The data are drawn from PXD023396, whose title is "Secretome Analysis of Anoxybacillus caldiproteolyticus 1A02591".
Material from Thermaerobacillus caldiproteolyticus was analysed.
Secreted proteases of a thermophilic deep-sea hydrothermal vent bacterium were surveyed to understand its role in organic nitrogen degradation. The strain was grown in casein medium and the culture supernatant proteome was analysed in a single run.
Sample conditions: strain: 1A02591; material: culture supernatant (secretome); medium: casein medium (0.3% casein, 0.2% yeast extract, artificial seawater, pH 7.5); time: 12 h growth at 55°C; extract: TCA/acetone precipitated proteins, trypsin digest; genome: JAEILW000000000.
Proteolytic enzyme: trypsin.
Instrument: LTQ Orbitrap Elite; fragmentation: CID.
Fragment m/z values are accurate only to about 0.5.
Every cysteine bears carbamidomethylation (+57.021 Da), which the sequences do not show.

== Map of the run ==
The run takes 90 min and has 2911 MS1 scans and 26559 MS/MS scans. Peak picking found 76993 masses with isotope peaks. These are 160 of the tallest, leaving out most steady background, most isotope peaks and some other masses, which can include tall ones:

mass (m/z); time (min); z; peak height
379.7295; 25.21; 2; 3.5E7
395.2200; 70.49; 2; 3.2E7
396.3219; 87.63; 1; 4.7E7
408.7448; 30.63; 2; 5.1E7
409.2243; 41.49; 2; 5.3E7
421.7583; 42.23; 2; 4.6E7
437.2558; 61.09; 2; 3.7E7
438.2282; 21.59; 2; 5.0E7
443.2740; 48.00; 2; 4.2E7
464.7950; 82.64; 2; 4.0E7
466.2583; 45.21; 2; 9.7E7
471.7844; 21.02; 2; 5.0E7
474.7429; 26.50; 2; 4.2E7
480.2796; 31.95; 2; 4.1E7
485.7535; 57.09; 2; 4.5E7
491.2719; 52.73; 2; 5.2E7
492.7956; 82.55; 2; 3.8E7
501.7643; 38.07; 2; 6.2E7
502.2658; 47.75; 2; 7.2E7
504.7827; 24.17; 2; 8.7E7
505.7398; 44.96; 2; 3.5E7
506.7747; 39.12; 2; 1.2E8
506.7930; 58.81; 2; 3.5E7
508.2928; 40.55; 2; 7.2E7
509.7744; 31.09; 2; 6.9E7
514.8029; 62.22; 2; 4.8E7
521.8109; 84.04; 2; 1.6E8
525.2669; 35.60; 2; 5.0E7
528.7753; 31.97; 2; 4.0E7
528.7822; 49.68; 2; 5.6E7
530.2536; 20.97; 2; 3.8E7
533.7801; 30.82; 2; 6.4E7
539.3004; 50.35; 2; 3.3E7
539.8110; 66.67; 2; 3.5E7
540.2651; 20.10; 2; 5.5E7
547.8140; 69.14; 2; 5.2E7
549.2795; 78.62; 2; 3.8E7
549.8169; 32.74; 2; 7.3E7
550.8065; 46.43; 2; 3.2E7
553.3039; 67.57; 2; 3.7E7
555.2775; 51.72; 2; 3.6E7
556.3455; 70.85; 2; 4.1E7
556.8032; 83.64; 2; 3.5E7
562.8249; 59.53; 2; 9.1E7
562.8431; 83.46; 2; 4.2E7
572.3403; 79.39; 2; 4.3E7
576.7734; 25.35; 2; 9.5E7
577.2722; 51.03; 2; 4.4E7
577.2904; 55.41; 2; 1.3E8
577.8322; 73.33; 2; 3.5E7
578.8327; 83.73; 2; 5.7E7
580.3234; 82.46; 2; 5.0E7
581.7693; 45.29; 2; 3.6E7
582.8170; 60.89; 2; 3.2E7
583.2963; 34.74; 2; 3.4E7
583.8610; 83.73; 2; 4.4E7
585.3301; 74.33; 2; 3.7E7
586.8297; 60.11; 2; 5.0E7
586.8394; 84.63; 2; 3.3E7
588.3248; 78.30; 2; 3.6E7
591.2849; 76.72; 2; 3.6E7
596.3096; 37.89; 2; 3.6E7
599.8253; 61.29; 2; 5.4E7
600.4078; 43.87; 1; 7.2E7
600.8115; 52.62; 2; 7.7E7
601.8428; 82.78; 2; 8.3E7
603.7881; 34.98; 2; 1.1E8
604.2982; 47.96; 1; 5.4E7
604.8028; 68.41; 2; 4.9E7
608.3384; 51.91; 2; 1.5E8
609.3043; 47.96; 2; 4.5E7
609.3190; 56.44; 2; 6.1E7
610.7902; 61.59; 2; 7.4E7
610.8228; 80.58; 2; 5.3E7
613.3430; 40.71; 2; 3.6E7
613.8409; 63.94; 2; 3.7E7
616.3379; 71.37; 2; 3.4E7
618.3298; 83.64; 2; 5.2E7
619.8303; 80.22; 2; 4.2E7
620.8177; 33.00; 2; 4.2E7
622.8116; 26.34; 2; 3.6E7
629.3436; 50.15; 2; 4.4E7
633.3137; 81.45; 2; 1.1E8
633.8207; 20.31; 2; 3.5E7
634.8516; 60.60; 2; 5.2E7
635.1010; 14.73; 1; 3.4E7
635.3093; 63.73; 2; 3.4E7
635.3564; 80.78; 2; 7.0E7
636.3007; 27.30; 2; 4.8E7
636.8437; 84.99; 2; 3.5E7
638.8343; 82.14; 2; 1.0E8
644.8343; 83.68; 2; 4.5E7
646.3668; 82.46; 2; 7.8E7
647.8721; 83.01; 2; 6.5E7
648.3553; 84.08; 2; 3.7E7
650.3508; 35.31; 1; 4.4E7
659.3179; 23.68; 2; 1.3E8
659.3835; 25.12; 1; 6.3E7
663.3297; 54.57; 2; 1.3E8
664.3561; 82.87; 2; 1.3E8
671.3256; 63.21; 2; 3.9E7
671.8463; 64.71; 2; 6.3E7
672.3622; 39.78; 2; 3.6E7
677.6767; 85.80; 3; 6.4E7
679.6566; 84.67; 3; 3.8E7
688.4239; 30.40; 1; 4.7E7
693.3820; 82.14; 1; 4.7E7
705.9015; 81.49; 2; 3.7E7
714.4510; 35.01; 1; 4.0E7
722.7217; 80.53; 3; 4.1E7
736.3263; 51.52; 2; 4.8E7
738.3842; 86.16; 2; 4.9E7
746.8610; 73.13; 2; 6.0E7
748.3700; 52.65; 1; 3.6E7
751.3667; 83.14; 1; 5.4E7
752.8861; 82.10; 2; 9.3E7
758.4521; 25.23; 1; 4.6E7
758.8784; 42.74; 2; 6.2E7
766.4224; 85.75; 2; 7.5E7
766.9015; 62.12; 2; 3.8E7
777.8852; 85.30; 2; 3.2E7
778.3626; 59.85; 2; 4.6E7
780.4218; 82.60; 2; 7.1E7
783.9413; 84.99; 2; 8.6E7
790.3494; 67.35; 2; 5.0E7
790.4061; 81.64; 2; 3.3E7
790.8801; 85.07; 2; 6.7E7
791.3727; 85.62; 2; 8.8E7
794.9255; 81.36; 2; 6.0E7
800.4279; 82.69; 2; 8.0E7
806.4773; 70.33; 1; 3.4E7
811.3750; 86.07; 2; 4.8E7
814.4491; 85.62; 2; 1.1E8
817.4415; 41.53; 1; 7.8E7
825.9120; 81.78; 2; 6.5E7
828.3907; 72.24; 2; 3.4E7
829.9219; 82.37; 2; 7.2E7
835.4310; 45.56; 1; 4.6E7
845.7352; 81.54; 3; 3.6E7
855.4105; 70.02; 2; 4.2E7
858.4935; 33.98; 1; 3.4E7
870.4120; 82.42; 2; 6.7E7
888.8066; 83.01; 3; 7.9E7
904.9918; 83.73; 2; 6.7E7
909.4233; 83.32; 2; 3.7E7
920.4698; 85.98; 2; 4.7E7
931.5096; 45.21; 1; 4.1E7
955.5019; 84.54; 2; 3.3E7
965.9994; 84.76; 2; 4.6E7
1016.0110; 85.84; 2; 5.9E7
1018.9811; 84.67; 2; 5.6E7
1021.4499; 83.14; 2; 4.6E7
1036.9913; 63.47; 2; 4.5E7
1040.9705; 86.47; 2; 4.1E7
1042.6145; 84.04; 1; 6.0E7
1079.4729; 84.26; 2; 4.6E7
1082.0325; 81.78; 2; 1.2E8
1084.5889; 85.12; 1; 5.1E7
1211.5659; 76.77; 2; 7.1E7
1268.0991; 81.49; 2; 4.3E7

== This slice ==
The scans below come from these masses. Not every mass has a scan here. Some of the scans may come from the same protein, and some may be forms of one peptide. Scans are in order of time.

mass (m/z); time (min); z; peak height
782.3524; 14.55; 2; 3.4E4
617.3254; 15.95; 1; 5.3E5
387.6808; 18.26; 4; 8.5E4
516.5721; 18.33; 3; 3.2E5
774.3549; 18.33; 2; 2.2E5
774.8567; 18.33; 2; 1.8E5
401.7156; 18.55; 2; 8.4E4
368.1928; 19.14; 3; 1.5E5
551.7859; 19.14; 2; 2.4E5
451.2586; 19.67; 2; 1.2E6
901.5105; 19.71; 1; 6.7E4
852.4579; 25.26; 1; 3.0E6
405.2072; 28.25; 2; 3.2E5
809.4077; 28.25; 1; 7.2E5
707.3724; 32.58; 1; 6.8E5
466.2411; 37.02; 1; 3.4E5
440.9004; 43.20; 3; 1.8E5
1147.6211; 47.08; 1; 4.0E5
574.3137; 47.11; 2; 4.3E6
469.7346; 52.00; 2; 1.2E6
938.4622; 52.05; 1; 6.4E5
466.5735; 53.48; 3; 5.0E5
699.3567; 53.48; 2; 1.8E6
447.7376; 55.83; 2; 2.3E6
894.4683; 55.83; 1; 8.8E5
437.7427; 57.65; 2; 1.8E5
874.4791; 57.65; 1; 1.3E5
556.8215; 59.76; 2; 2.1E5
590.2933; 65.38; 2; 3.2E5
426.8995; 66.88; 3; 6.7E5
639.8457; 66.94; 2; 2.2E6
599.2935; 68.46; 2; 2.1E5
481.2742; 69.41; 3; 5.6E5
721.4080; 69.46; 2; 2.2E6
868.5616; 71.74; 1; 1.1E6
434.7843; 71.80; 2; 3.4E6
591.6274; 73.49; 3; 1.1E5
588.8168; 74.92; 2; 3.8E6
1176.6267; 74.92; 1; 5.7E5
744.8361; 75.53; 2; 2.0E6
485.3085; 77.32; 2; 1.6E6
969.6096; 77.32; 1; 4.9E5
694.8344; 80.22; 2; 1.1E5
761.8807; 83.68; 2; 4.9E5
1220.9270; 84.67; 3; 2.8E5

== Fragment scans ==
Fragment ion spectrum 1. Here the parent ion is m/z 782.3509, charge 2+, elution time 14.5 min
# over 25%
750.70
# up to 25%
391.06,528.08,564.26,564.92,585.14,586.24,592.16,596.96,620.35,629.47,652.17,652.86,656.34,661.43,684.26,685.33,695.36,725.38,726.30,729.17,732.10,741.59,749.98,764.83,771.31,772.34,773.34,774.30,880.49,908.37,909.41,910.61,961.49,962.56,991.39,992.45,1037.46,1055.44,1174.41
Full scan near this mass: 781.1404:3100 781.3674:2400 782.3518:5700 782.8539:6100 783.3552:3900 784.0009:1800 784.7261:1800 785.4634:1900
Explained peaks: 391.06: y(3) +SER, 585.14: y(5) +GH, 684.26: y(6) +V, 771.31: y(7) +S, 908.37: y(8) +H, 1055.44: y(9) +M(ox), 596.96: y(10)(2+) +H, 661.43: y(11)(2+) +E, 656.34: b(5), 1174.41: y(10)-H2O, 773.34: precursor-H2O(2+), 586.24: y(5) 13C, 685.33: y(6) 13C, 772.34: y(7) 13C, 909.41: y(8) 13C
Assignment: IEEHM(ox)HSVGHSER - near certain
Protein: Valine--tRNA ligase (valS, A0A7V9Z428, Thermaerobacillus caldiproteolyticus)

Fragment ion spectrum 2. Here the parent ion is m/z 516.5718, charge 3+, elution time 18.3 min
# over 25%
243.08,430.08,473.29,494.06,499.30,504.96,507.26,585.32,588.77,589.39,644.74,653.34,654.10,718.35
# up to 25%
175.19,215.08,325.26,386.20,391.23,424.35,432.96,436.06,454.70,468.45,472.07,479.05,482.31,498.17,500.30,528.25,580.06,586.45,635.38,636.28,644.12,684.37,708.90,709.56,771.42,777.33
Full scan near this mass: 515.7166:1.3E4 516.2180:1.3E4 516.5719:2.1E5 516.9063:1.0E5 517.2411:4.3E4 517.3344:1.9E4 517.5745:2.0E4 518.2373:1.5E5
Compared with scan 1, the neutral mass is about 15.99 Da lighter. The peaks in common include scan 1's y(3), y(5), y(6) and y(7). Moved by the same mass, divided by the ion's charge: that scan's y(10)(2+) to 588.77, y(11)(2+) to 653.34.
Explained peaks: 175.19: y(1) +R, 391.23: y(3) +SE, 528.25: y(4) +H, 585.32: y(5) +G, 684.37: y(6) +V, 771.42: y(7) +S, 386.20: y(7)(2+), 454.70: y(8)(2+) +H, 588.77: y(10)(2+) +HM, 653.34: y(11)(2+) +E, 436.06: y(11)(3+), 479.05: y(12)(3+) +E, 243.08: b(2) +IE, 777.33: b(6), 432.96: b(7)(2+) +S, 482.31: b(8)(2+) +V, 215.08: a(2), 586.45: y(5) 13C
Assignment: IEEHMHSVGHSER - near certain
Protein: Valine--tRNA ligase (valS, A0A7V9Z428, Thermaerobacillus caldiproteolyticus)

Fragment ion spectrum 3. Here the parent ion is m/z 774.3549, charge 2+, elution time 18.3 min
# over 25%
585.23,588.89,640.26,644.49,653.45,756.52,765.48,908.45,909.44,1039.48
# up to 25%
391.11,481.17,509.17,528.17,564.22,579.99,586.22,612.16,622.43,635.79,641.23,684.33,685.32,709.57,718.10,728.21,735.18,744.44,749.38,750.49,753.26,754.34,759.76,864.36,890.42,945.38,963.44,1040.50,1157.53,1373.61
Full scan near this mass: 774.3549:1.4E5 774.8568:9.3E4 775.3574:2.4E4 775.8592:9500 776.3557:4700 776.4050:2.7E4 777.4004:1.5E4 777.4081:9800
Same neutral mass as scan 2, at another charge and at about the same time. The peaks in common include scan 2's y(3), y(4), y(5), y(6), y(10)(2+) and y(11)(2+).
Explained peaks: 391.11: y(3) +SER, 528.17: y(4) +H, 585.23: y(5) +G, 684.33: y(6) +V, 908.45: y(8) +HS, 1039.48: y(9) +M, 588.89: y(10)(2+) +H, 653.45: y(11)(2+) +E, 718.10: y(12)(2+) +E, 509.17: b(4), 640.26: b(5) +M, 864.36: b(7) +HS, 963.44: b(8) +V, 1157.53: b(10) +GH, 1373.61: b(12) +SE, 753.26: y(7)-H2O, 890.42: y(8)-H2O, 644.49: y(11)-H2O(2+), 622.43: b(5)-H2O, 945.38: b(8)-H2O, 481.17: a(4), 612.16: a(5), 749.38: a(6), 765.48: precursor-H2O(2+), 586.22: y(5) 13C, 641.23: b(5) 13C, 685.32: y(6) 13C, 909.44: y(8) 13C, 1040.50: y(9) 13C
Assignment: IEEHMHSVGHSER - near certain
Protein: Valine--tRNA ligase (valS, A0A7V9Z428, Thermaerobacillus caldiproteolyticus)

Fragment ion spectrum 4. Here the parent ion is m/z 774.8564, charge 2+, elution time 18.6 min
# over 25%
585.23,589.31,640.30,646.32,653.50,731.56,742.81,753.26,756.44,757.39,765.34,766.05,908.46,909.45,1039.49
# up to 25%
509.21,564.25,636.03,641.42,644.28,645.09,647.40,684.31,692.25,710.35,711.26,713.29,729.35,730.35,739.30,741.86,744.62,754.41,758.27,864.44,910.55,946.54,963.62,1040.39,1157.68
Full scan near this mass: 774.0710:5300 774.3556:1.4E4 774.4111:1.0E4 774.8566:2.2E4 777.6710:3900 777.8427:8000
Explained peaks: 585.23: y(5), 684.31: y(6) +V, 908.46: y(8) +HS, 1039.49: y(9) +M, 653.50: y(11)(2+) +EH, 509.21: b(4), 640.30: b(5) +M, 864.44: b(7) +HS, 765.34: precursor-H2O(2+), 641.42: b(5) 13C, 909.45: y(8) 13C, 1040.39: y(9) 13C
Assignment: IEEHMHSVGHSER selected as M+1 - near certain
Protein: Valine--tRNA ligase (valS, A0A7V9Z428, Thermaerobacillus caldiproteolyticus)

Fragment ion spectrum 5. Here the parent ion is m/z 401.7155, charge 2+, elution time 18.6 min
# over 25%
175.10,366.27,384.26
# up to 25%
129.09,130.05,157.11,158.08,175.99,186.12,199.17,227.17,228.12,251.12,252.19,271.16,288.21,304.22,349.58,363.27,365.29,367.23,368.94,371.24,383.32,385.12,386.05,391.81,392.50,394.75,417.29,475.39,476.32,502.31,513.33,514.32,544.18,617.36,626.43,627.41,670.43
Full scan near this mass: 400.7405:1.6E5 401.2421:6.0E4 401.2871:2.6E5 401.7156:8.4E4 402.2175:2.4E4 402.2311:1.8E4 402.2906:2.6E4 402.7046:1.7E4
Explained peaks: 175.10: y(1) +R, 371.24: y(3) +PV, 502.31: y(4) +M, 617.36: y(5) +D, 186.12: b(2) +GK, 157.11: y(1)-H2O, 392.50: precursor-H2O(2+)
Assignment: GKDMPVR - toss-up
Protein: Pirin (HNR31_002088, A0A7V9Z745, Thermaerobacillus caldiproteolyticus), if the peptide is right

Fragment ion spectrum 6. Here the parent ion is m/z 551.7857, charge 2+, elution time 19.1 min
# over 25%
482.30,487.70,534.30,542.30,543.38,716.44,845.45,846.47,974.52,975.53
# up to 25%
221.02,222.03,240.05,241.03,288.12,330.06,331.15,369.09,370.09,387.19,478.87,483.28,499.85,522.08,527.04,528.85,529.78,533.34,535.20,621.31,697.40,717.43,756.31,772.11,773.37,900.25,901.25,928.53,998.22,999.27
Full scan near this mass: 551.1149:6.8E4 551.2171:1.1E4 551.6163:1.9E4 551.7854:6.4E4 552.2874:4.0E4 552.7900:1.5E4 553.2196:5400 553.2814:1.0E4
Explained peaks: 288.12: y(2) +IR, 482.30: y(4) +GH, 716.44: y(6) +YA, 845.45: y(7) +E, 974.52: y(8) +E, 487.70: y(8)(2+), 387.19: b(3) +KEE, 621.31: b(5) +YA, 928.53: b(8) +GHI, 478.87: y(8)-H2O(2+), 240.05: b(2)-H2O, 369.09: b(3)-H2O, 370.09: b(3)-NH3, 533.34: b(4)-NH3, 483.28: y(4) 13C, 717.43: y(6) 13C, 846.47: y(7) 13C, 975.53: y(8) 13C
Assignment: KEEYAGHIR - near certain
Protein: Valine--tRNA ligase (valS, A0A7V9Z428, Thermaerobacillus caldiproteolyticus)

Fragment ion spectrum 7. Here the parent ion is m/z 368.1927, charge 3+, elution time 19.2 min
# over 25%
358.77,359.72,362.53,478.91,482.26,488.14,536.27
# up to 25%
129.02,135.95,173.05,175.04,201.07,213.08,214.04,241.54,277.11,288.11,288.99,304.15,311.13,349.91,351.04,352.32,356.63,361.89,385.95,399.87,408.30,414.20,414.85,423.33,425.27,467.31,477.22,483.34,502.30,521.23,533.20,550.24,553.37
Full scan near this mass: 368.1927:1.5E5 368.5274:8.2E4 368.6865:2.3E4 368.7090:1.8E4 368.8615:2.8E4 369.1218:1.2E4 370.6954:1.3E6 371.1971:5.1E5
Same neutral mass as scan 6, at another charge and at about the same time. Shared peaks include scan 6's y(2), y(4) and y(8)(2+).
Explained peaks: 175.04: y(1) +R, 288.11: y(2) +I, 425.27: y(3) +H, 213.08: y(3)(2+), 482.26: y(4) +G, 241.54: y(4)(2+), 553.37: y(5) +A, 277.11: y(5)(2+), 358.77: y(6)(2+) +Y, 423.33: y(7)(2+) +E, 488.14: y(8)(2+) +E, 550.24: b(4), 311.13: b(5)(2+) +A, 478.91: y(8)-H2O(2+), 362.53: precursor-H2O(3+), 135.95: immonium Y, 483.34: y(4) 13C
Assignment: KEEYAGHIR - near certain
Protein: Valine--tRNA ligase (valS, A0A7V9Z428, Thermaerobacillus caldiproteolyticus)

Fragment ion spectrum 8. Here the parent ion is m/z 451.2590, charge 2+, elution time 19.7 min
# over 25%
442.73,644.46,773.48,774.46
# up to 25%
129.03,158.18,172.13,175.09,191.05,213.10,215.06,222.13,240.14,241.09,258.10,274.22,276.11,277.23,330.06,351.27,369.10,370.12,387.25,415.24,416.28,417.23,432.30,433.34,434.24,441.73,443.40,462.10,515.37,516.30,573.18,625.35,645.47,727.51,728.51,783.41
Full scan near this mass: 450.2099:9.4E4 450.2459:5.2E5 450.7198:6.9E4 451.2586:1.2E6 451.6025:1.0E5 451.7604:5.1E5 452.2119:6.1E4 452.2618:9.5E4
Explained peaks: 175.09: y(1) +R, 274.22: y(2) +V, 644.46: y(6), 773.48: y(7) +E, 727.51: b(7), 158.18: y(1)-NH3, 240.14: b(2)-H2O, 370.12: b(3)-NH3, 387.25: b(3) or y(3), 515.37: y(5) or b(5), 442.73: precursor-H2O(2+), 645.47: y(6) 13C, 728.51: b(7) 13C, 774.46: y(7) 13C
Assignment: KEEGAIVR - near certain
Protein: Pirin (HNR31_002088, A0A7V9Z745, Thermaerobacillus caldiproteolyticus)

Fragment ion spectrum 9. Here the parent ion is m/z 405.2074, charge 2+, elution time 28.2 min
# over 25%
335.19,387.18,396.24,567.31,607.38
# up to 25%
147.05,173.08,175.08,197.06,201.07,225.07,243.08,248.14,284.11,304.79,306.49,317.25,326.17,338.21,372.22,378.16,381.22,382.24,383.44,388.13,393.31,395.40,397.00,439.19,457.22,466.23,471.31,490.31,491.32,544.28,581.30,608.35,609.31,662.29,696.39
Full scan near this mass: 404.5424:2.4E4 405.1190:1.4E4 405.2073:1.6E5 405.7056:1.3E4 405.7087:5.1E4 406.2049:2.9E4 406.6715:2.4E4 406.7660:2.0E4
Explained peaks: 147.05: y(1) +K, 248.14: y(2) +T, 335.19: y(3) +S, 466.23: y(4) +M, 567.31: y(5) +T, 284.11: y(5)(2+), 243.08: b(2) +EI, 317.25: y(3)-H2O, 662.29: y(6)-H2O, 225.07: b(2)-H2O, 326.17: b(3)-H2O, 457.22: b(4)-H2O, 544.28: b(5)-H2O, 396.24: precursor-H2O(2+)
Assignment: EITMSTK - very likely
Protein: Valine--tRNA ligase (valS, A0A7V9Z428, Thermaerobacillus caldiproteolyticus)

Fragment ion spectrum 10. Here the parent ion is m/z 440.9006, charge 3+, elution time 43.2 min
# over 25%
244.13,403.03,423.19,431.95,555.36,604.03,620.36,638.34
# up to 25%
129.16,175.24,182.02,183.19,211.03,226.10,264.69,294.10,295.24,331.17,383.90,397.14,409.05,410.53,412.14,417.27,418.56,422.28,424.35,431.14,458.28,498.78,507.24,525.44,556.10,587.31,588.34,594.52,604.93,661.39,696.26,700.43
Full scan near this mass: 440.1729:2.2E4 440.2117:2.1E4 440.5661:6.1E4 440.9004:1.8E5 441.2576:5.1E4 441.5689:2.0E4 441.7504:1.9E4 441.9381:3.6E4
Explained peaks: 661.39: y(6), 331.17: y(6)(2+), 498.78: y(9)(2+) +YGD, 555.36: y(10)(2+) +L, 604.03: y(11)(2+) +P, 403.03: y(11)(3+), 211.03: b(2) +LP, 244.13: b(4)(2+) +LY, 587.31: b(11)(2+), 129.16: y(1)-H2O, 417.27: y(4) or y(8)(2+)
Assignment: LPLYGDDEAAKK selected as M+1 - near certain
Protein: Valine--tRNA ligase (valS, A0A7V9Z428, Thermaerobacillus caldiproteolyticus)

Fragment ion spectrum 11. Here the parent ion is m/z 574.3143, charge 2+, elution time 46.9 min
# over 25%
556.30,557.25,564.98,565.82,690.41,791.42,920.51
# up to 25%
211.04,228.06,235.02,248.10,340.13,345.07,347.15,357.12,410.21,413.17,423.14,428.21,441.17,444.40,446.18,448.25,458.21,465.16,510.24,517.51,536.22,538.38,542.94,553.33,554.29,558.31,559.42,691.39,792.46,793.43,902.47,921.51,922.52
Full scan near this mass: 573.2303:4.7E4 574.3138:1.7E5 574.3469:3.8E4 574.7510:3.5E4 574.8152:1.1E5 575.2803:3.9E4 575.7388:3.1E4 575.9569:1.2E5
Explained peaks: 248.10: y(2) +TK, 347.15: y(3) +V, 448.25: y(4) +T, 690.41: y(6) +IE, 791.42: y(7) +T, 920.51: y(8) +E, 228.06: b(2) +LN, 357.12: b(3) +E, 458.21: b(4) +T, 559.42: y(5)-H2O, 902.47: y(8)-H2O, 211.04: b(2)-NH3, 340.13: b(3)-NH3, 441.17: b(4)-NH3, 553.33: b(5)-H2O, 564.98: precursor-H2O(2+), 691.39: y(6) 13C, 792.46: y(7) 13C, 921.51: y(8) 13C
Assignment: LNETIETVTK - near certain
Protein: Valine--tRNA ligase (valS, A0A7V9Z428, Thermaerobacillus caldiproteolyticus)

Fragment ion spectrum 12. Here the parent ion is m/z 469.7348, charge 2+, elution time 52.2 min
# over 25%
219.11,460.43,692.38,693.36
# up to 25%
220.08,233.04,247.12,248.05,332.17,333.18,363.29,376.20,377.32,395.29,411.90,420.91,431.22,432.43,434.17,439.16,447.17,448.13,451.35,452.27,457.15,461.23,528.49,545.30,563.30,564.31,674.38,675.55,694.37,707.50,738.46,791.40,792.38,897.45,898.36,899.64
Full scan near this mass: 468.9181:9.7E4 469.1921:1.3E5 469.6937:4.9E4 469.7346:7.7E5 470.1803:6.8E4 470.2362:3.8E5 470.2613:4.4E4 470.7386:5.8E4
Explained peaks: 333.18: y(2) +WK, 434.17: y(3) +T, 563.30: y(4) +E, 692.38: y(5) +E, 791.40: y(6) +V, 247.12: b(2) +FV, 376.20: b(3) +E, 792.38: b(6) +ETW, 674.38: y(5)-H2O, 219.11: a(2), 460.43: precursor-H2O(2+), 564.31: y(4) 13C, 675.55: y(5)-H2O 13C, 693.36: y(5) 13C
Assignment: FVEETWK - near certain
Protein: Valine--tRNA ligase (valS, A0A7V9Z428, Thermaerobacillus caldiproteolyticus)

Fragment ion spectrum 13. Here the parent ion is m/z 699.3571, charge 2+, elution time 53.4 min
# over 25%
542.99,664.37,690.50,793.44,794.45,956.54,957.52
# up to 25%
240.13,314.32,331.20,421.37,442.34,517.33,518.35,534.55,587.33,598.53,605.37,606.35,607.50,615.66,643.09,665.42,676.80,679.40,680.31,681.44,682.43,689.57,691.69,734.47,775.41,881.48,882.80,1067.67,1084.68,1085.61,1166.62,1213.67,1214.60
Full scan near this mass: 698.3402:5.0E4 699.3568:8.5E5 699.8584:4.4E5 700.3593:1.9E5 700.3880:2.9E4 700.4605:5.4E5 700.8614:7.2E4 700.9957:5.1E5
Explained peaks: 331.20: y(3) +VGR, 517.33: y(5) +GE, 664.37: y(6) +F, 793.44: y(7) +E, 956.54: y(8) +Y, 1084.68: y(9) +K, 542.99: y(9)(2+), 1213.67: y(10) +E, 607.50: y(10)(2+), 643.09: y(11)(2+) +A, 442.34: b(4), 605.37: b(5) +Y, 734.47: b(6) +E, 881.48: b(7) +F, 1166.62: b(10) +GEV, 775.41: y(7)-H2O, 598.53: y(10)-H2O(2+), 587.33: b(5)-H2O, 690.50: precursor-H2O(2+), 518.35: y(5) 13C, 606.35: b(5) 13C, 665.42: y(6) 13C, 794.45: y(7) 13C, 957.52: y(8) 13C, 1085.61: y(9) 13C, 1214.60: y(10) 13C
Assignment: LAEKYEFGEVGR - near certain
Protein: Valine--tRNA ligase (valS, A0A7V9Z428, Thermaerobacillus caldiproteolyticus)

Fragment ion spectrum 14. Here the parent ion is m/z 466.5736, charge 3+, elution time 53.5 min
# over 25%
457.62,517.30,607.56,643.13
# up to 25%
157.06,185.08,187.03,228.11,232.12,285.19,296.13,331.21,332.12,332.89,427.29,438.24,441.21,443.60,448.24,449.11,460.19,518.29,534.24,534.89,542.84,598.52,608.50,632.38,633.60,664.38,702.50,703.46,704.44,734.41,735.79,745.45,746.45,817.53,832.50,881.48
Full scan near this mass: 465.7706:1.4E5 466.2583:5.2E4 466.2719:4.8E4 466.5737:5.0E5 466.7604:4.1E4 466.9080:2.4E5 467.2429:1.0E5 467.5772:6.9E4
Same neutral mass as scan 13, at another charge and at about the same time. Shared peaks include scan 13's b(6), b(7), y(3), y(5), y(6), y(9)(2+), y(10)(2+) and y(11)(2+).
Explained peaks: 232.12: y(2) +GR, 331.21: y(3) +V, 460.19: y(4) +E, 517.30: y(5) +G, 664.38: y(6) +F, 332.89: y(6)(2+), 542.84: y(9)(2+) +KYE, 607.56: y(10)(2+) +E, 643.13: y(11)(2+) +A, 185.08: b(2) +LA, 734.41: b(6), 881.48: b(7) +F, 441.21: b(7)(2+), 598.52: y(10)-H2O(2+), 296.13: b(3)-H2O, 518.29: y(5) 13C
Assignment: LAEKYEFGEVGR - near certain
Protein: Valine--tRNA ligase (valS, A0A7V9Z428, Thermaerobacillus caldiproteolyticus)

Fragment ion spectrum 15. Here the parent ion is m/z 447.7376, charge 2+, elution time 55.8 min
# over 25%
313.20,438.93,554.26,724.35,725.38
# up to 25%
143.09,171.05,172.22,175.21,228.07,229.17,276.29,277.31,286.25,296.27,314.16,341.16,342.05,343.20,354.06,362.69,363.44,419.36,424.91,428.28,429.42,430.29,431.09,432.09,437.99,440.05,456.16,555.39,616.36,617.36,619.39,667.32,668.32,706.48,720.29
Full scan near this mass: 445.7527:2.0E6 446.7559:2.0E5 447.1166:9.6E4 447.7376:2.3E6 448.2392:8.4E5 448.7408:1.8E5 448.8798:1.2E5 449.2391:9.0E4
Explained peaks: 175.21: y(1) +R, 276.29: y(2) +T, 554.26: y(4) +DY, 667.32: y(5) +L, 724.35: y(6) +G, 362.69: y(6)(2+), 419.36: y(7)(2+) +L, 171.05: b(2) +GL, 228.07: b(3) +G, 341.16: b(4) +L, 456.16: b(5) +D, 619.39: b(6) +Y, 720.29: b(7) +T, 143.09: a(2), 313.20: a(4), 428.28: a(5), 438.93: precursor-H2O(2+), 555.39: y(4) 13C, 668.32: y(5) 13C, 725.38: y(6) 13C
Assignment: GLGLDYTR - near certain
Protein: Valine--tRNA ligase (valS, A0A7V9Z428, Thermaerobacillus caldiproteolyticus)

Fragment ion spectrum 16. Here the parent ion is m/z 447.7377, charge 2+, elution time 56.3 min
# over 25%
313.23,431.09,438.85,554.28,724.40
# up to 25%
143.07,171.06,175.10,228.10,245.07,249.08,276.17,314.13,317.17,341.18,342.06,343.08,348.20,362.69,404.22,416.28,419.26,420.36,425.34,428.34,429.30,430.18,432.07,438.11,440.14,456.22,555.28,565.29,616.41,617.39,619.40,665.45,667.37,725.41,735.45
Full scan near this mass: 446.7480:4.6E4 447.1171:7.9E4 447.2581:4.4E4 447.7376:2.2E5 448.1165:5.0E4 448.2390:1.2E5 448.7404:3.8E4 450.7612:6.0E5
The same precursor as scan 15. The peaks in common include scan 15's b(6), y(1), y(2), y(4), y(5), y(6), y(6)(2+) and y(7)(2+).
Explained peaks: 175.10: y(1) +R, 276.17: y(2) +T, 554.28: y(4) +DY, 667.37: y(5) +L, 724.40: y(6) +G, 362.69: y(6)(2+), 419.26: y(7)(2+) +L, 171.06: b(2) +GL, 228.10: b(3) +G, 341.18: b(4) +L, 456.22: b(5) +D, 619.40: b(6) +Y, 143.07: a(2), 313.23: a(4), 438.85: precursor-H2O(2+), 555.28: y(4) 13C, 725.41: y(6) 13C
Assignment: GLGLDYTR - near certain
Protein: Valine--tRNA ligase (valS, A0A7V9Z428, Thermaerobacillus caldiproteolyticus)

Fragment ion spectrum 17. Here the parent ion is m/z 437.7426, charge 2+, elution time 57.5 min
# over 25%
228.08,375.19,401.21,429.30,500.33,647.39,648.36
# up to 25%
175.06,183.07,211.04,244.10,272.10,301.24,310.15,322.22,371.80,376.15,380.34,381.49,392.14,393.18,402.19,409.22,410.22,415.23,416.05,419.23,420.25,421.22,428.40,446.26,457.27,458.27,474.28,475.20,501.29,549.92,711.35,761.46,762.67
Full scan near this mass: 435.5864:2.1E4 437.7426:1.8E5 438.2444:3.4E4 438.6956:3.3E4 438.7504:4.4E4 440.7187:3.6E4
Explained peaks: 175.06: y(1) +R, 401.21: y(3) +PE, 500.33: y(4) +V, 647.39: y(5) +F, 761.46: y(6) +N, 228.08: b(2) +IN, 375.19: b(3) +F, 474.28: b(4) +V, 211.04: b(2)-NH3, 457.27: b(4)-NH3, 446.26: a(4), 376.15: b(3) 13C, 402.19: y(3) 13C, 458.27: b(4)-NH3 13C, 475.20: b(4) 13C, 501.29: y(4) 13C, 648.36: y(5) 13C
Assignment: INFVPER - near certain
Protein: Valine--tRNA ligase (valS, A0A7V9Z428, Thermaerobacillus caldiproteolyticus)

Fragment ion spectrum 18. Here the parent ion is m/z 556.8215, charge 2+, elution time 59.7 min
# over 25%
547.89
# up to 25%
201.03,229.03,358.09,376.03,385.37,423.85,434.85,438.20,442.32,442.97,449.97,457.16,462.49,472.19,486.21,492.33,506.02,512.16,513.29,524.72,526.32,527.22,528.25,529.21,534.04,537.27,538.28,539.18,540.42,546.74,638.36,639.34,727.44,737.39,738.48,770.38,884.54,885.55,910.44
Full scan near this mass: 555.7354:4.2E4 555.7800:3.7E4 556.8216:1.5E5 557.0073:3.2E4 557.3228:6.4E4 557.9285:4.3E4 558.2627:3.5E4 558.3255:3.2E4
Explained peaks: 438.20: y(3) +YKK, 638.36: y(5) +SL, 737.39: y(6) +V, 884.54: y(7) +F, 492.33: y(8)(2+) +V, 229.03: b(2) +EV, 376.03: b(3) +F, 358.09: b(3)-H2O, 457.16: b(4)-H2O, 201.03: a(2), 547.89: precursor-H2O(2+), 639.34: y(5) 13C, 738.48: y(6) 13C, 885.55: y(7) 13C
Assignment: EVFVSLYKK - very likely
Protein: Valine--tRNA ligase (valS, A0A7V9Z428, Thermaerobacillus caldiproteolyticus)

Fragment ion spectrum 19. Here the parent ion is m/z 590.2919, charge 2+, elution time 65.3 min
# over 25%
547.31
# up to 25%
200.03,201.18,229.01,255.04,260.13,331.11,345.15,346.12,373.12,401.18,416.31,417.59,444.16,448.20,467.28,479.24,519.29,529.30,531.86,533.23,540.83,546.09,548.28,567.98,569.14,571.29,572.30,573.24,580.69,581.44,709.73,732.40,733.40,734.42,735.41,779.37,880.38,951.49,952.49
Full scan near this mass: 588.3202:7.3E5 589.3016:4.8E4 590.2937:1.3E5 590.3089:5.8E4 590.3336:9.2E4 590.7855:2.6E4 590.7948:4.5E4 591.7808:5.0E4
Explained peaks: 479.24: y(4), 779.37: y(6) +WN, 880.38: y(7) +T, 951.49: y(8) +A, 229.01: b(2) +VE, 401.18: b(4) +AT, 201.18: a(2), 373.12: a(4), 581.44: precursor-H2O(2+), 952.49: y(8) 13C
Assignment: VEATWNFANK - near certain
Protein: Valine--tRNA ligase (valS, A0A7V9Z428, Thermaerobacillus caldiproteolyticus)

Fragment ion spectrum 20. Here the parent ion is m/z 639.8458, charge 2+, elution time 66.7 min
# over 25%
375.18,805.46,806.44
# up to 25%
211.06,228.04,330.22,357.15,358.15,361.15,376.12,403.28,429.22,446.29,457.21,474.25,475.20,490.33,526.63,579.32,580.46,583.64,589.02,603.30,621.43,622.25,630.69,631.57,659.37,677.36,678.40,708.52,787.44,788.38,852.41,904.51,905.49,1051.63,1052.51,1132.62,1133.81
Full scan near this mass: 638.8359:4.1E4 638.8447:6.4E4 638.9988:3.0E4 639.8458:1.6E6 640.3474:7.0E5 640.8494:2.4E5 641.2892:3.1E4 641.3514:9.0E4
Compared with scan 17, the neutral mass is about 404.21 Da heavier. Recurring here: scan 17's b(2), b(3) and b(4). Shifted by that mass: that scan's y(1) to 579.32 (y(4) here), y(3) to 805.46 (y(6) here), y(4) to 904.51 (y(7) here), y(5) to 1051.63 (y(8) here).
Explained peaks: 579.32: y(4), 805.46: y(6) +PE, 403.28: y(6)(2+), 904.51: y(7) +V, 1051.63: y(8) +F, 526.63: y(8)(2+), 583.64: y(9)(2+) +N, 228.04: b(2) +IN, 375.18: b(3) +F, 474.25: b(4) +V, 1132.62: b(9), 787.44: y(6)-H2O, 211.06: b(2)-NH3, 357.15: b(3)-H2O, 358.15: b(3)-NH3, 457.21: b(4)-NH3, 446.29: a(4), 376.12: b(3) 13C, 475.20: b(4) 13C, 580.46: y(4) 13C, 806.44: y(6) 13C, 905.49: y(7) 13C, 1052.51: y(8) 13C, 1133.81: b(9) 13C
Assignment: INFVPERFEK - near certain
Protein: Valine--tRNA ligase (valS, A0A7V9Z428, Thermaerobacillus caldiproteolyticus)

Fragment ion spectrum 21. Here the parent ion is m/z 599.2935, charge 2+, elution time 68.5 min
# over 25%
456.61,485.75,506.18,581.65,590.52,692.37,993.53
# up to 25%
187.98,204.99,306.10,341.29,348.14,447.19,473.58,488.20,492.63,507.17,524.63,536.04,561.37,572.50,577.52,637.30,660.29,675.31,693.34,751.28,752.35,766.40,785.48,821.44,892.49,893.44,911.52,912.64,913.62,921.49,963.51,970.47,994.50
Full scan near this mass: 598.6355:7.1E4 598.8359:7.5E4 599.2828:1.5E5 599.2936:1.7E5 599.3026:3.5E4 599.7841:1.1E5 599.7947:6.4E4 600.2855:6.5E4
Explained peaks: 204.99: y(1) +W, 306.10: y(2) +T, 506.18: y(4) +EA, 963.51: y(8), 692.37: b(6), 821.44: b(7) +E, 892.49: b(8) +A, 993.53: b(9) +T, 488.20: y(4)-H2O, 447.19: b(4)-H2O, 675.31: b(6)-NH3, 590.52: precursor-H2O(2+), 507.17: y(4) 13C, 693.34: b(6) 13C, 893.44: b(8) 13C, 994.50: b(9) 13C
Assignment: FSTEKVEATW - near certain
Protein: Valine--tRNA ligase (valS, A0A7V9Z428, Thermaerobacillus caldiproteolyticus)

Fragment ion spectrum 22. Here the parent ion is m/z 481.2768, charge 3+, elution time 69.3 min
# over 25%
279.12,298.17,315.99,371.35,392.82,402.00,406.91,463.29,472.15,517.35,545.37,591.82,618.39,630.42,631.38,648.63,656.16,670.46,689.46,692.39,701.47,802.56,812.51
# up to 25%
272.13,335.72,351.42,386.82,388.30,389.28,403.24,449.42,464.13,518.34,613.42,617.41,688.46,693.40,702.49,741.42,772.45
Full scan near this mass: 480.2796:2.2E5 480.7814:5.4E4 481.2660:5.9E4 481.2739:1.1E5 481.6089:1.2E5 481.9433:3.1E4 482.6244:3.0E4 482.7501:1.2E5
Explained peaks: 388.30: y(3) +LQK, 517.35: y(4) +E, 630.42: y(5) +I, 701.47: y(6) +A, 351.42: y(6)(2+), 772.45: y(7) +A, 386.82: y(7)(2+), 591.82: y(11)(2+), 656.16: y(12)(2+) +K, 670.46: b(6), 335.72: b(6)(2+), 741.42: b(7) +A, 371.35: b(7)(2+), 812.51: b(8) +A, 406.91: b(8)(2+), 463.29: b(9)(2+) +I, 648.63: b(12)(2+) +ELQ, 613.42: y(5)-NH3, 518.34: y(4) 13C, 631.38: y(5) 13C, 702.49: y(6) 13C
Assignment: MKPLAEAAIELQK - near certain
Protein: Valine--tRNA ligase (valS, A0A7V9Z428, Thermaerobacillus caldiproteolyticus)

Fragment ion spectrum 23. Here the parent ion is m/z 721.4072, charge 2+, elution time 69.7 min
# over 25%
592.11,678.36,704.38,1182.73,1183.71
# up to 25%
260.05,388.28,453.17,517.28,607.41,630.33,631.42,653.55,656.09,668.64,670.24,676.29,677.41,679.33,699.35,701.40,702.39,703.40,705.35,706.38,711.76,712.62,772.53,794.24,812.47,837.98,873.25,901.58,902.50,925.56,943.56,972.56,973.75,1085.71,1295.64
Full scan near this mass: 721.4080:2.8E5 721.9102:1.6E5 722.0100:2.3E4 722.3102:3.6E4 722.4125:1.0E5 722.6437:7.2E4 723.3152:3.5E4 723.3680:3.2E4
Same neutral mass as scan 22, at another charge and at about the same time. Recurring here: that scan's b(8), y(3), y(4), y(5), y(6), y(7), y(11)(2+) and y(12)(2+).
Explained peaks: 388.28: y(3) +LQK, 517.28: y(4) +E, 630.33: y(5) +I, 701.40: y(6) +A, 772.53: y(7) +A, 901.58: y(8) +E, 972.56: y(9) +A, 1085.71: y(10) +L, 1182.73: y(11) +P, 592.11: y(11)(2+), 656.09: y(12)(2+) +K, 260.05: b(2) +MK, 670.24: b(6), 812.47: b(8) +AA, 925.56: b(9) +I, 1295.64: b(12) +ELQ, 453.17: b(4)-NH3, 631.42: y(5) 13C, 902.50: y(8) 13C, 973.75: y(9) 13C, 1183.71: y(11) 13C
Assignment: MKPLAEAAIELQK - near certain
Protein: Valine--tRNA ligase (valS, A0A7V9Z428, Thermaerobacillus caldiproteolyticus)

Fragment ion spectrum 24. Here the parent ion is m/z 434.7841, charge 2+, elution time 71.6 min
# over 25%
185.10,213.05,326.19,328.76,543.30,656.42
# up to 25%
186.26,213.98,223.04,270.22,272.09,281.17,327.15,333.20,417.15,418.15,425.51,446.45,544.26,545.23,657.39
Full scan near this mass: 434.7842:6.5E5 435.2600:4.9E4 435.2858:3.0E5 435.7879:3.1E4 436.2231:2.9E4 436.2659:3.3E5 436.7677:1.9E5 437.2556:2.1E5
Explained peaks: 333.20: y(3) +TGR, 446.45: y(4) +I, 543.30: y(5) +P, 272.09: y(5)(2+), 656.42: y(6) +L, 328.76: y(6)(2+), 213.05: b(2) +VI, 326.19: b(3) +L, 185.10: a(2), 544.26: y(5) 13C, 657.39: y(6) 13C
Assignment: VILPITGR - near certain
Protein: Valine--tRNA ligase (valS, A0A7V9Z428, Thermaerobacillus caldiproteolyticus)

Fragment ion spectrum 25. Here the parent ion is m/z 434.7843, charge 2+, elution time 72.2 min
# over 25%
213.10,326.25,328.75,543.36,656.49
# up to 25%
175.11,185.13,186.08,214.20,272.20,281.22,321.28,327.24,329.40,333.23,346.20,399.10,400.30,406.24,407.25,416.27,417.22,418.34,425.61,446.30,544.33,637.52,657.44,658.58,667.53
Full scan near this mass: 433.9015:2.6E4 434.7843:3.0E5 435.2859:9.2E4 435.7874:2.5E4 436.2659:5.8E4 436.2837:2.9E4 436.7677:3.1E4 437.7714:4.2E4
The same precursor as scan 24. The peaks in common include scan 24's b(2), b(3), y(3), y(5), y(5)(2+), y(6) and y(6)(2+).
Explained peaks: 175.11: y(1) +R, 333.23: y(3) +TG, 543.36: y(5) +PI, 272.20: y(5)(2+), 656.49: y(6) +L, 328.75: y(6)(2+), 213.10: b(2) +VI, 326.25: b(3) +L, 185.13: a(2), 425.61: precursor-H2O(2+), 544.33: y(5) 13C, 657.44: y(6) 13C
Assignment: VILPITGR - near certain
Protein: Valine--tRNA ligase (valS, A0A7V9Z428, Thermaerobacillus caldiproteolyticus)

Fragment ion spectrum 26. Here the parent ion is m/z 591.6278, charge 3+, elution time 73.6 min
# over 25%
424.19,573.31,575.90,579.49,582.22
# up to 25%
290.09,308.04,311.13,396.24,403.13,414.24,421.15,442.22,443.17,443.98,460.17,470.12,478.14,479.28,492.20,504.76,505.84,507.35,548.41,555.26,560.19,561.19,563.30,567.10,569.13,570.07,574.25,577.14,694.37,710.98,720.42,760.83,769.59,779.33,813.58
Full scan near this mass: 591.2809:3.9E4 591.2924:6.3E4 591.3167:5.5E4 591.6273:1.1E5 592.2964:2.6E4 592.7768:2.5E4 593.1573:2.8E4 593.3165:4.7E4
Explained peaks: 479.28: y(4), 779.33: y(6) +WN, 769.59: y(13)(2+)
Assignment: FSTEKVEATWNFANK selected as M+1 - long shot
Protein: Valine--tRNA ligase (valS, A0A7V9Z428, Thermaerobacillus caldiproteolyticus), if the peptide is right

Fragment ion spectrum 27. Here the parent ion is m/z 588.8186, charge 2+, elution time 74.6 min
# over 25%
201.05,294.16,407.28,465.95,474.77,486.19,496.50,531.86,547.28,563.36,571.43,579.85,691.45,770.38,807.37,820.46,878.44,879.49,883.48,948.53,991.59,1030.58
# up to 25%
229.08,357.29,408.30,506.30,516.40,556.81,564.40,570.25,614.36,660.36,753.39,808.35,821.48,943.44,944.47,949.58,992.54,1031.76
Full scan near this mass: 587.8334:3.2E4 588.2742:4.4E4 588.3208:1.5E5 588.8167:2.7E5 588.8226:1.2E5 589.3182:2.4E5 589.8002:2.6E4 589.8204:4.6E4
Explained peaks: 294.16: y(2) +FK, 407.28: y(3) +L, 506.30: y(4) +V, 563.36: y(5) +G, 691.45: y(6) +Q, 820.46: y(7) +E, 948.53: y(8) +Q, 474.77: y(8)(2+), 229.08: b(2) +DL, 357.29: b(3) +Q, 486.19: b(4) +E, 614.36: b(5) +Q, 770.38: b(7) +GV, 883.48: b(8) +L, 1030.58: b(9) +F, 753.39: b(7)-NH3, 201.05: a(2), 579.85: precursor-H2O(2+), 408.30: y(3) 13C, 564.40: y(5) 13C, 821.48: y(7) 13C, 949.58: y(8) 13C, 1031.76: b(9) 13C
Assignment: DLQEQGVLFK - near certain
Protein: Valine--tRNA ligase (valS, A0A7V9Z428, Thermaerobacillus caldiproteolyticus)

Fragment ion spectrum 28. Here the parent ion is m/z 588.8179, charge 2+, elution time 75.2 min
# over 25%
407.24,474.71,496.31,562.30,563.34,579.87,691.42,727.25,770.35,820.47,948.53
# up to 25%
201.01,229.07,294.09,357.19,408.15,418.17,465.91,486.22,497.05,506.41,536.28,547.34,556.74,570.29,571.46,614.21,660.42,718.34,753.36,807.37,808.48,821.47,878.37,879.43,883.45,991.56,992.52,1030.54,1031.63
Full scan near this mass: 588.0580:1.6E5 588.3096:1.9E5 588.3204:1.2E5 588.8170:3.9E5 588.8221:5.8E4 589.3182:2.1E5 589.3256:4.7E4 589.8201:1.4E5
Same precursor as scan 27. Shared peaks include that scan's y(2), y(3), y(4), y(5), y(6), y(7), y(8) and y(8)(2+).
Explained peaks: 294.09: y(2) +FK, 407.24: y(3) +L, 506.41: y(4) +V, 563.34: y(5) +G, 691.42: y(6) +Q, 820.47: y(7) +E, 948.53: y(8) +Q, 474.71: y(8)(2+), 229.07: b(2) +DL, 357.19: b(3) +Q, 486.22: b(4) +E, 614.21: b(5) +Q, 770.35: b(7) +GV, 883.45: b(8) +L, 1030.54: b(9) +F, 465.91: y(8)-H2O(2+), 753.36: b(7)-NH3, 201.01: a(2), 579.87: precursor-H2O(2+), 408.15: y(3) 13C, 821.47: y(7) 13C, 1031.63: b(9) 13C
Assignment: DLQEQGVLFK - near certain
Protein: Valine--tRNA ligase (valS, A0A7V9Z428, Thermaerobacillus caldiproteolyticus)

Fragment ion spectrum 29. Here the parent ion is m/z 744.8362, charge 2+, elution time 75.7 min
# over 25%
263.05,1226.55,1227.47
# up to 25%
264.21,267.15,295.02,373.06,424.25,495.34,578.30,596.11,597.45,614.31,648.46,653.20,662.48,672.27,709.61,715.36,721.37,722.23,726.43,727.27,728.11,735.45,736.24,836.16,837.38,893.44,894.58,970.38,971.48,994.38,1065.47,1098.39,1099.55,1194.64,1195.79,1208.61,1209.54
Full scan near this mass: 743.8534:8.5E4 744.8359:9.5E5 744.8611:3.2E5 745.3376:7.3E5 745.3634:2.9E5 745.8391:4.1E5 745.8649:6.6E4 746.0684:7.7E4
Explained peaks: 263.05: y(2) +PF, 721.37: y(6), 893.44: y(8) +GD, 994.38: y(9) +T, 1065.47: y(10) +A, 1194.64: y(11) +E, 295.02: b(2) +FF, 424.25: b(3) +E, 495.34: b(4) +A, 596.11: b(5) +T, 653.20: b(6) +G, 970.38: b(9) +DSD, 1098.39: b(10) +K, 1226.55: b(11) +Q, 373.06: y(3)-H2O, 578.30: b(5)-H2O, 1208.61: b(11)-H2O, 1209.54: b(11)-NH3, 267.15: a(2), 662.48: b(12)(2+) or y(12)-H2O(2+), 894.58: y(8) 13C, 971.48: b(9) 13C, 1099.55: b(10) 13C, 1227.47: b(11) 13C
Assignment: FFEATGDSDKQPF - near certain
Protein: Valine--tRNA ligase (valS, A0A7V9Z428, Thermaerobacillus caldiproteolyticus)

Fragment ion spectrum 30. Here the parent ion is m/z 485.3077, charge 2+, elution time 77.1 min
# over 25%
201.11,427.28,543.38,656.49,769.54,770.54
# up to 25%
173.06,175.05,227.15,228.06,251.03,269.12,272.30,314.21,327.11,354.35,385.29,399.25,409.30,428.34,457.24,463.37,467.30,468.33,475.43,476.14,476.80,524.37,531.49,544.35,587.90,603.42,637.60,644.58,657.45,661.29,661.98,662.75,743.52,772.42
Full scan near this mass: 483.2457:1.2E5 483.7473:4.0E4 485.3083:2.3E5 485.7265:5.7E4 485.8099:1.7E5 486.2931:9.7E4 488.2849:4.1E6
Compared with scan 25, the neutral mass is about 101.05 Da heavier. Shared peaks include that scan's y(1), y(5), y(5)(2+) and y(6). Moved by the same mass: that scan's b(2) to 314.21 (b(3) here), b(3) to 427.28 (b(4) here).
Explained peaks: 175.05: y(1) +R, 543.38: y(5), 272.30: y(5)(2+), 656.49: y(6) +L, 769.54: y(7) +I, 385.29: y(7)(2+), 201.11: b(2) +TV, 314.21: b(3) +I, 427.28: b(4) +L, 524.37: b(5) +P, 637.60: b(6) +I, 409.30: b(4)-H2O, 173.06: a(2), 544.35: y(5) 13C, 657.45: y(6) 13C, 770.54: y(7) 13C
Assignment: TVILPITGR - near certain
Protein: Valine--tRNA ligase (valS, A0A7V9Z428, Thermaerobacillus caldiproteolyticus)

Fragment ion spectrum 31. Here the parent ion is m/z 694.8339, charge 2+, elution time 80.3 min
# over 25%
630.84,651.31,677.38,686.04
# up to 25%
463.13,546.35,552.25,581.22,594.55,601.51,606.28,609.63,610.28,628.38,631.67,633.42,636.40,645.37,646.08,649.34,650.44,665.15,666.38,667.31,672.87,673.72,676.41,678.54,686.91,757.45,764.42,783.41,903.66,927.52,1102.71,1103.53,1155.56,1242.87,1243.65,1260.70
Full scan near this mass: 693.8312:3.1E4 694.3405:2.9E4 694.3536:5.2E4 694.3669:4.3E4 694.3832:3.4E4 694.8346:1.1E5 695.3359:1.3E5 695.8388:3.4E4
Explained peaks: no ion series assigned
Assignment: no reliable match

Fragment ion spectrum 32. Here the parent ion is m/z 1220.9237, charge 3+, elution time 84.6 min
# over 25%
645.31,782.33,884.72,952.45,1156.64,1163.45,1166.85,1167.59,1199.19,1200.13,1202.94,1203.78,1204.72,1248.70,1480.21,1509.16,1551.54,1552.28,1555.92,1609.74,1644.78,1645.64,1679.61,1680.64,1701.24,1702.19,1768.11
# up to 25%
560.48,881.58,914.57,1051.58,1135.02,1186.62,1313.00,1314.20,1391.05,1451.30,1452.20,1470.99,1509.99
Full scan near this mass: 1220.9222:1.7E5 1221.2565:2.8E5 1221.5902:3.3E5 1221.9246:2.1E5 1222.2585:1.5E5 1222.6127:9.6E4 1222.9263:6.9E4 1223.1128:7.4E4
Explained peaks: 645.31: y(5), 782.33: y(6) +H, 881.58: y(7) +V, 952.45: y(8) +A, 1051.58: y(9) +V, 1163.45: y(21)(2+), 1313.00: y(24)(2+) +EVA, 1551.54: y(29)(2+), 1701.24: y(32)(2+) +LAD, 560.48: b(5), 1391.05: b(27)(2+), 1509.16: b(29)(2+) +VH, 1679.61: b(32)(2+) +PED, 1166.85: y(33)(3+) or b(11)
Assignment: YPLADGSGYIEVATTRPETMLGDTAVAVHPEDER - very likely
Protein: Valine--tRNA ligase (valS, A0A7V9Z428, Thermaerobacillus caldiproteolyticus)

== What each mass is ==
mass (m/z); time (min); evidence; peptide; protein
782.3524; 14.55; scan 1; IEEHM(ox)HSVGHSER; valS
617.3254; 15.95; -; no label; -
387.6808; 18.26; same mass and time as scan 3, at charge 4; IEEHMHSVGHSER; valS
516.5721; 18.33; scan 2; IEEHMHSVGHSER; valS
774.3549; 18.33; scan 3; IEEHMHSVGHSER; valS
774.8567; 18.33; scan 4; IEEHMHSVGHSER selected as M+1; valS
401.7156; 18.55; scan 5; GKDMPVR (uncertain); Pirin (A0A7V9Z745), if the peptide is right
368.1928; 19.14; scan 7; KEEYAGHIR; valS
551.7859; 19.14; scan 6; KEEYAGHIR; valS
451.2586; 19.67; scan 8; KEEGAIVR; Pirin (A0A7V9Z745)
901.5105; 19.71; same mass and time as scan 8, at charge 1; KEEGAIVR; Pirin (A0A7V9Z745)
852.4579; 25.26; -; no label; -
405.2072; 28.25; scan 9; EITMSTK; valS
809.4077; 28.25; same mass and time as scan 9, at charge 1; EITMSTK; valS
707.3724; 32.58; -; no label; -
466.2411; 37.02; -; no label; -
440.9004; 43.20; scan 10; LPLYGDDEAAKK selected as M+1; valS
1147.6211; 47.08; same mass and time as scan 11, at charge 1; LNETIETVTK; valS
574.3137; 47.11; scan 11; LNETIETVTK; valS
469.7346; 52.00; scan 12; FVEETWK; valS
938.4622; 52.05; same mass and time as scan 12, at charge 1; FVEETWK; valS
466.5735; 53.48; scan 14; LAEKYEFGEVGR; valS
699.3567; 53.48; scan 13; LAEKYEFGEVGR; valS
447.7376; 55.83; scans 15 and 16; GLGLDYTR; valS
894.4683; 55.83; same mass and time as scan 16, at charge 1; GLGLDYTR; valS
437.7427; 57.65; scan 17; INFVPER; valS
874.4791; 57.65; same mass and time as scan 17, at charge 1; INFVPER; valS
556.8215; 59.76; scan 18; EVFVSLYKK; valS
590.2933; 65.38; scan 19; VEATWNFANK; valS
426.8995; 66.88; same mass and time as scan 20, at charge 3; INFVPERFEK; valS
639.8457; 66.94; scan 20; INFVPERFEK; valS
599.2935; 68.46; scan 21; FSTEKVEATW; valS
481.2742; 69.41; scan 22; MKPLAEAAIELQK; valS
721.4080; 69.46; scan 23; MKPLAEAAIELQK; valS
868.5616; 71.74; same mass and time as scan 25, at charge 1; VILPITGR; valS
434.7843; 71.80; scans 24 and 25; VILPITGR; valS
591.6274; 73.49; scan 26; FSTEKVEATWNFANK selected as M+1 (only a guess); valS, if the peptide is right
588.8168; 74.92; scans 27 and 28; DLQEQGVLFK; valS
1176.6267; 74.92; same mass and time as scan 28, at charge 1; DLQEQGVLFK; valS
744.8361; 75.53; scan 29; FFEATGDSDKQPF; valS
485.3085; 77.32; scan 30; TVILPITGR; valS
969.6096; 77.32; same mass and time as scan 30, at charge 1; TVILPITGR; valS
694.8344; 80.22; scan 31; no label; -
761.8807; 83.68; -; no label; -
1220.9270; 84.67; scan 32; YPLADGSGYIEVATTRPETMLGDTAVAVHPEDER; valS

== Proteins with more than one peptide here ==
- Scans 1, 2, 3, 4, 6, 7, 9, 10, 11, 12, 13, 14, 15, 16, 17, 18, 19, 20, 21, 22, 23, 24, 25, 27, 28, 29, 30 and 32: 19 peptides of Valine--tRNA ligase (valS, A0A7V9Z428, Thermaerobacillus caldiproteolyticus). These scans cover residues 5-11, 30-42, 116-122, 124-132, 139-146, 161-169, 208-241, 249-257, 329-351, 368-380, 385-394, 564-578, 615-636 and 656-667 of its 880 residues. Scan 26 may belong here too.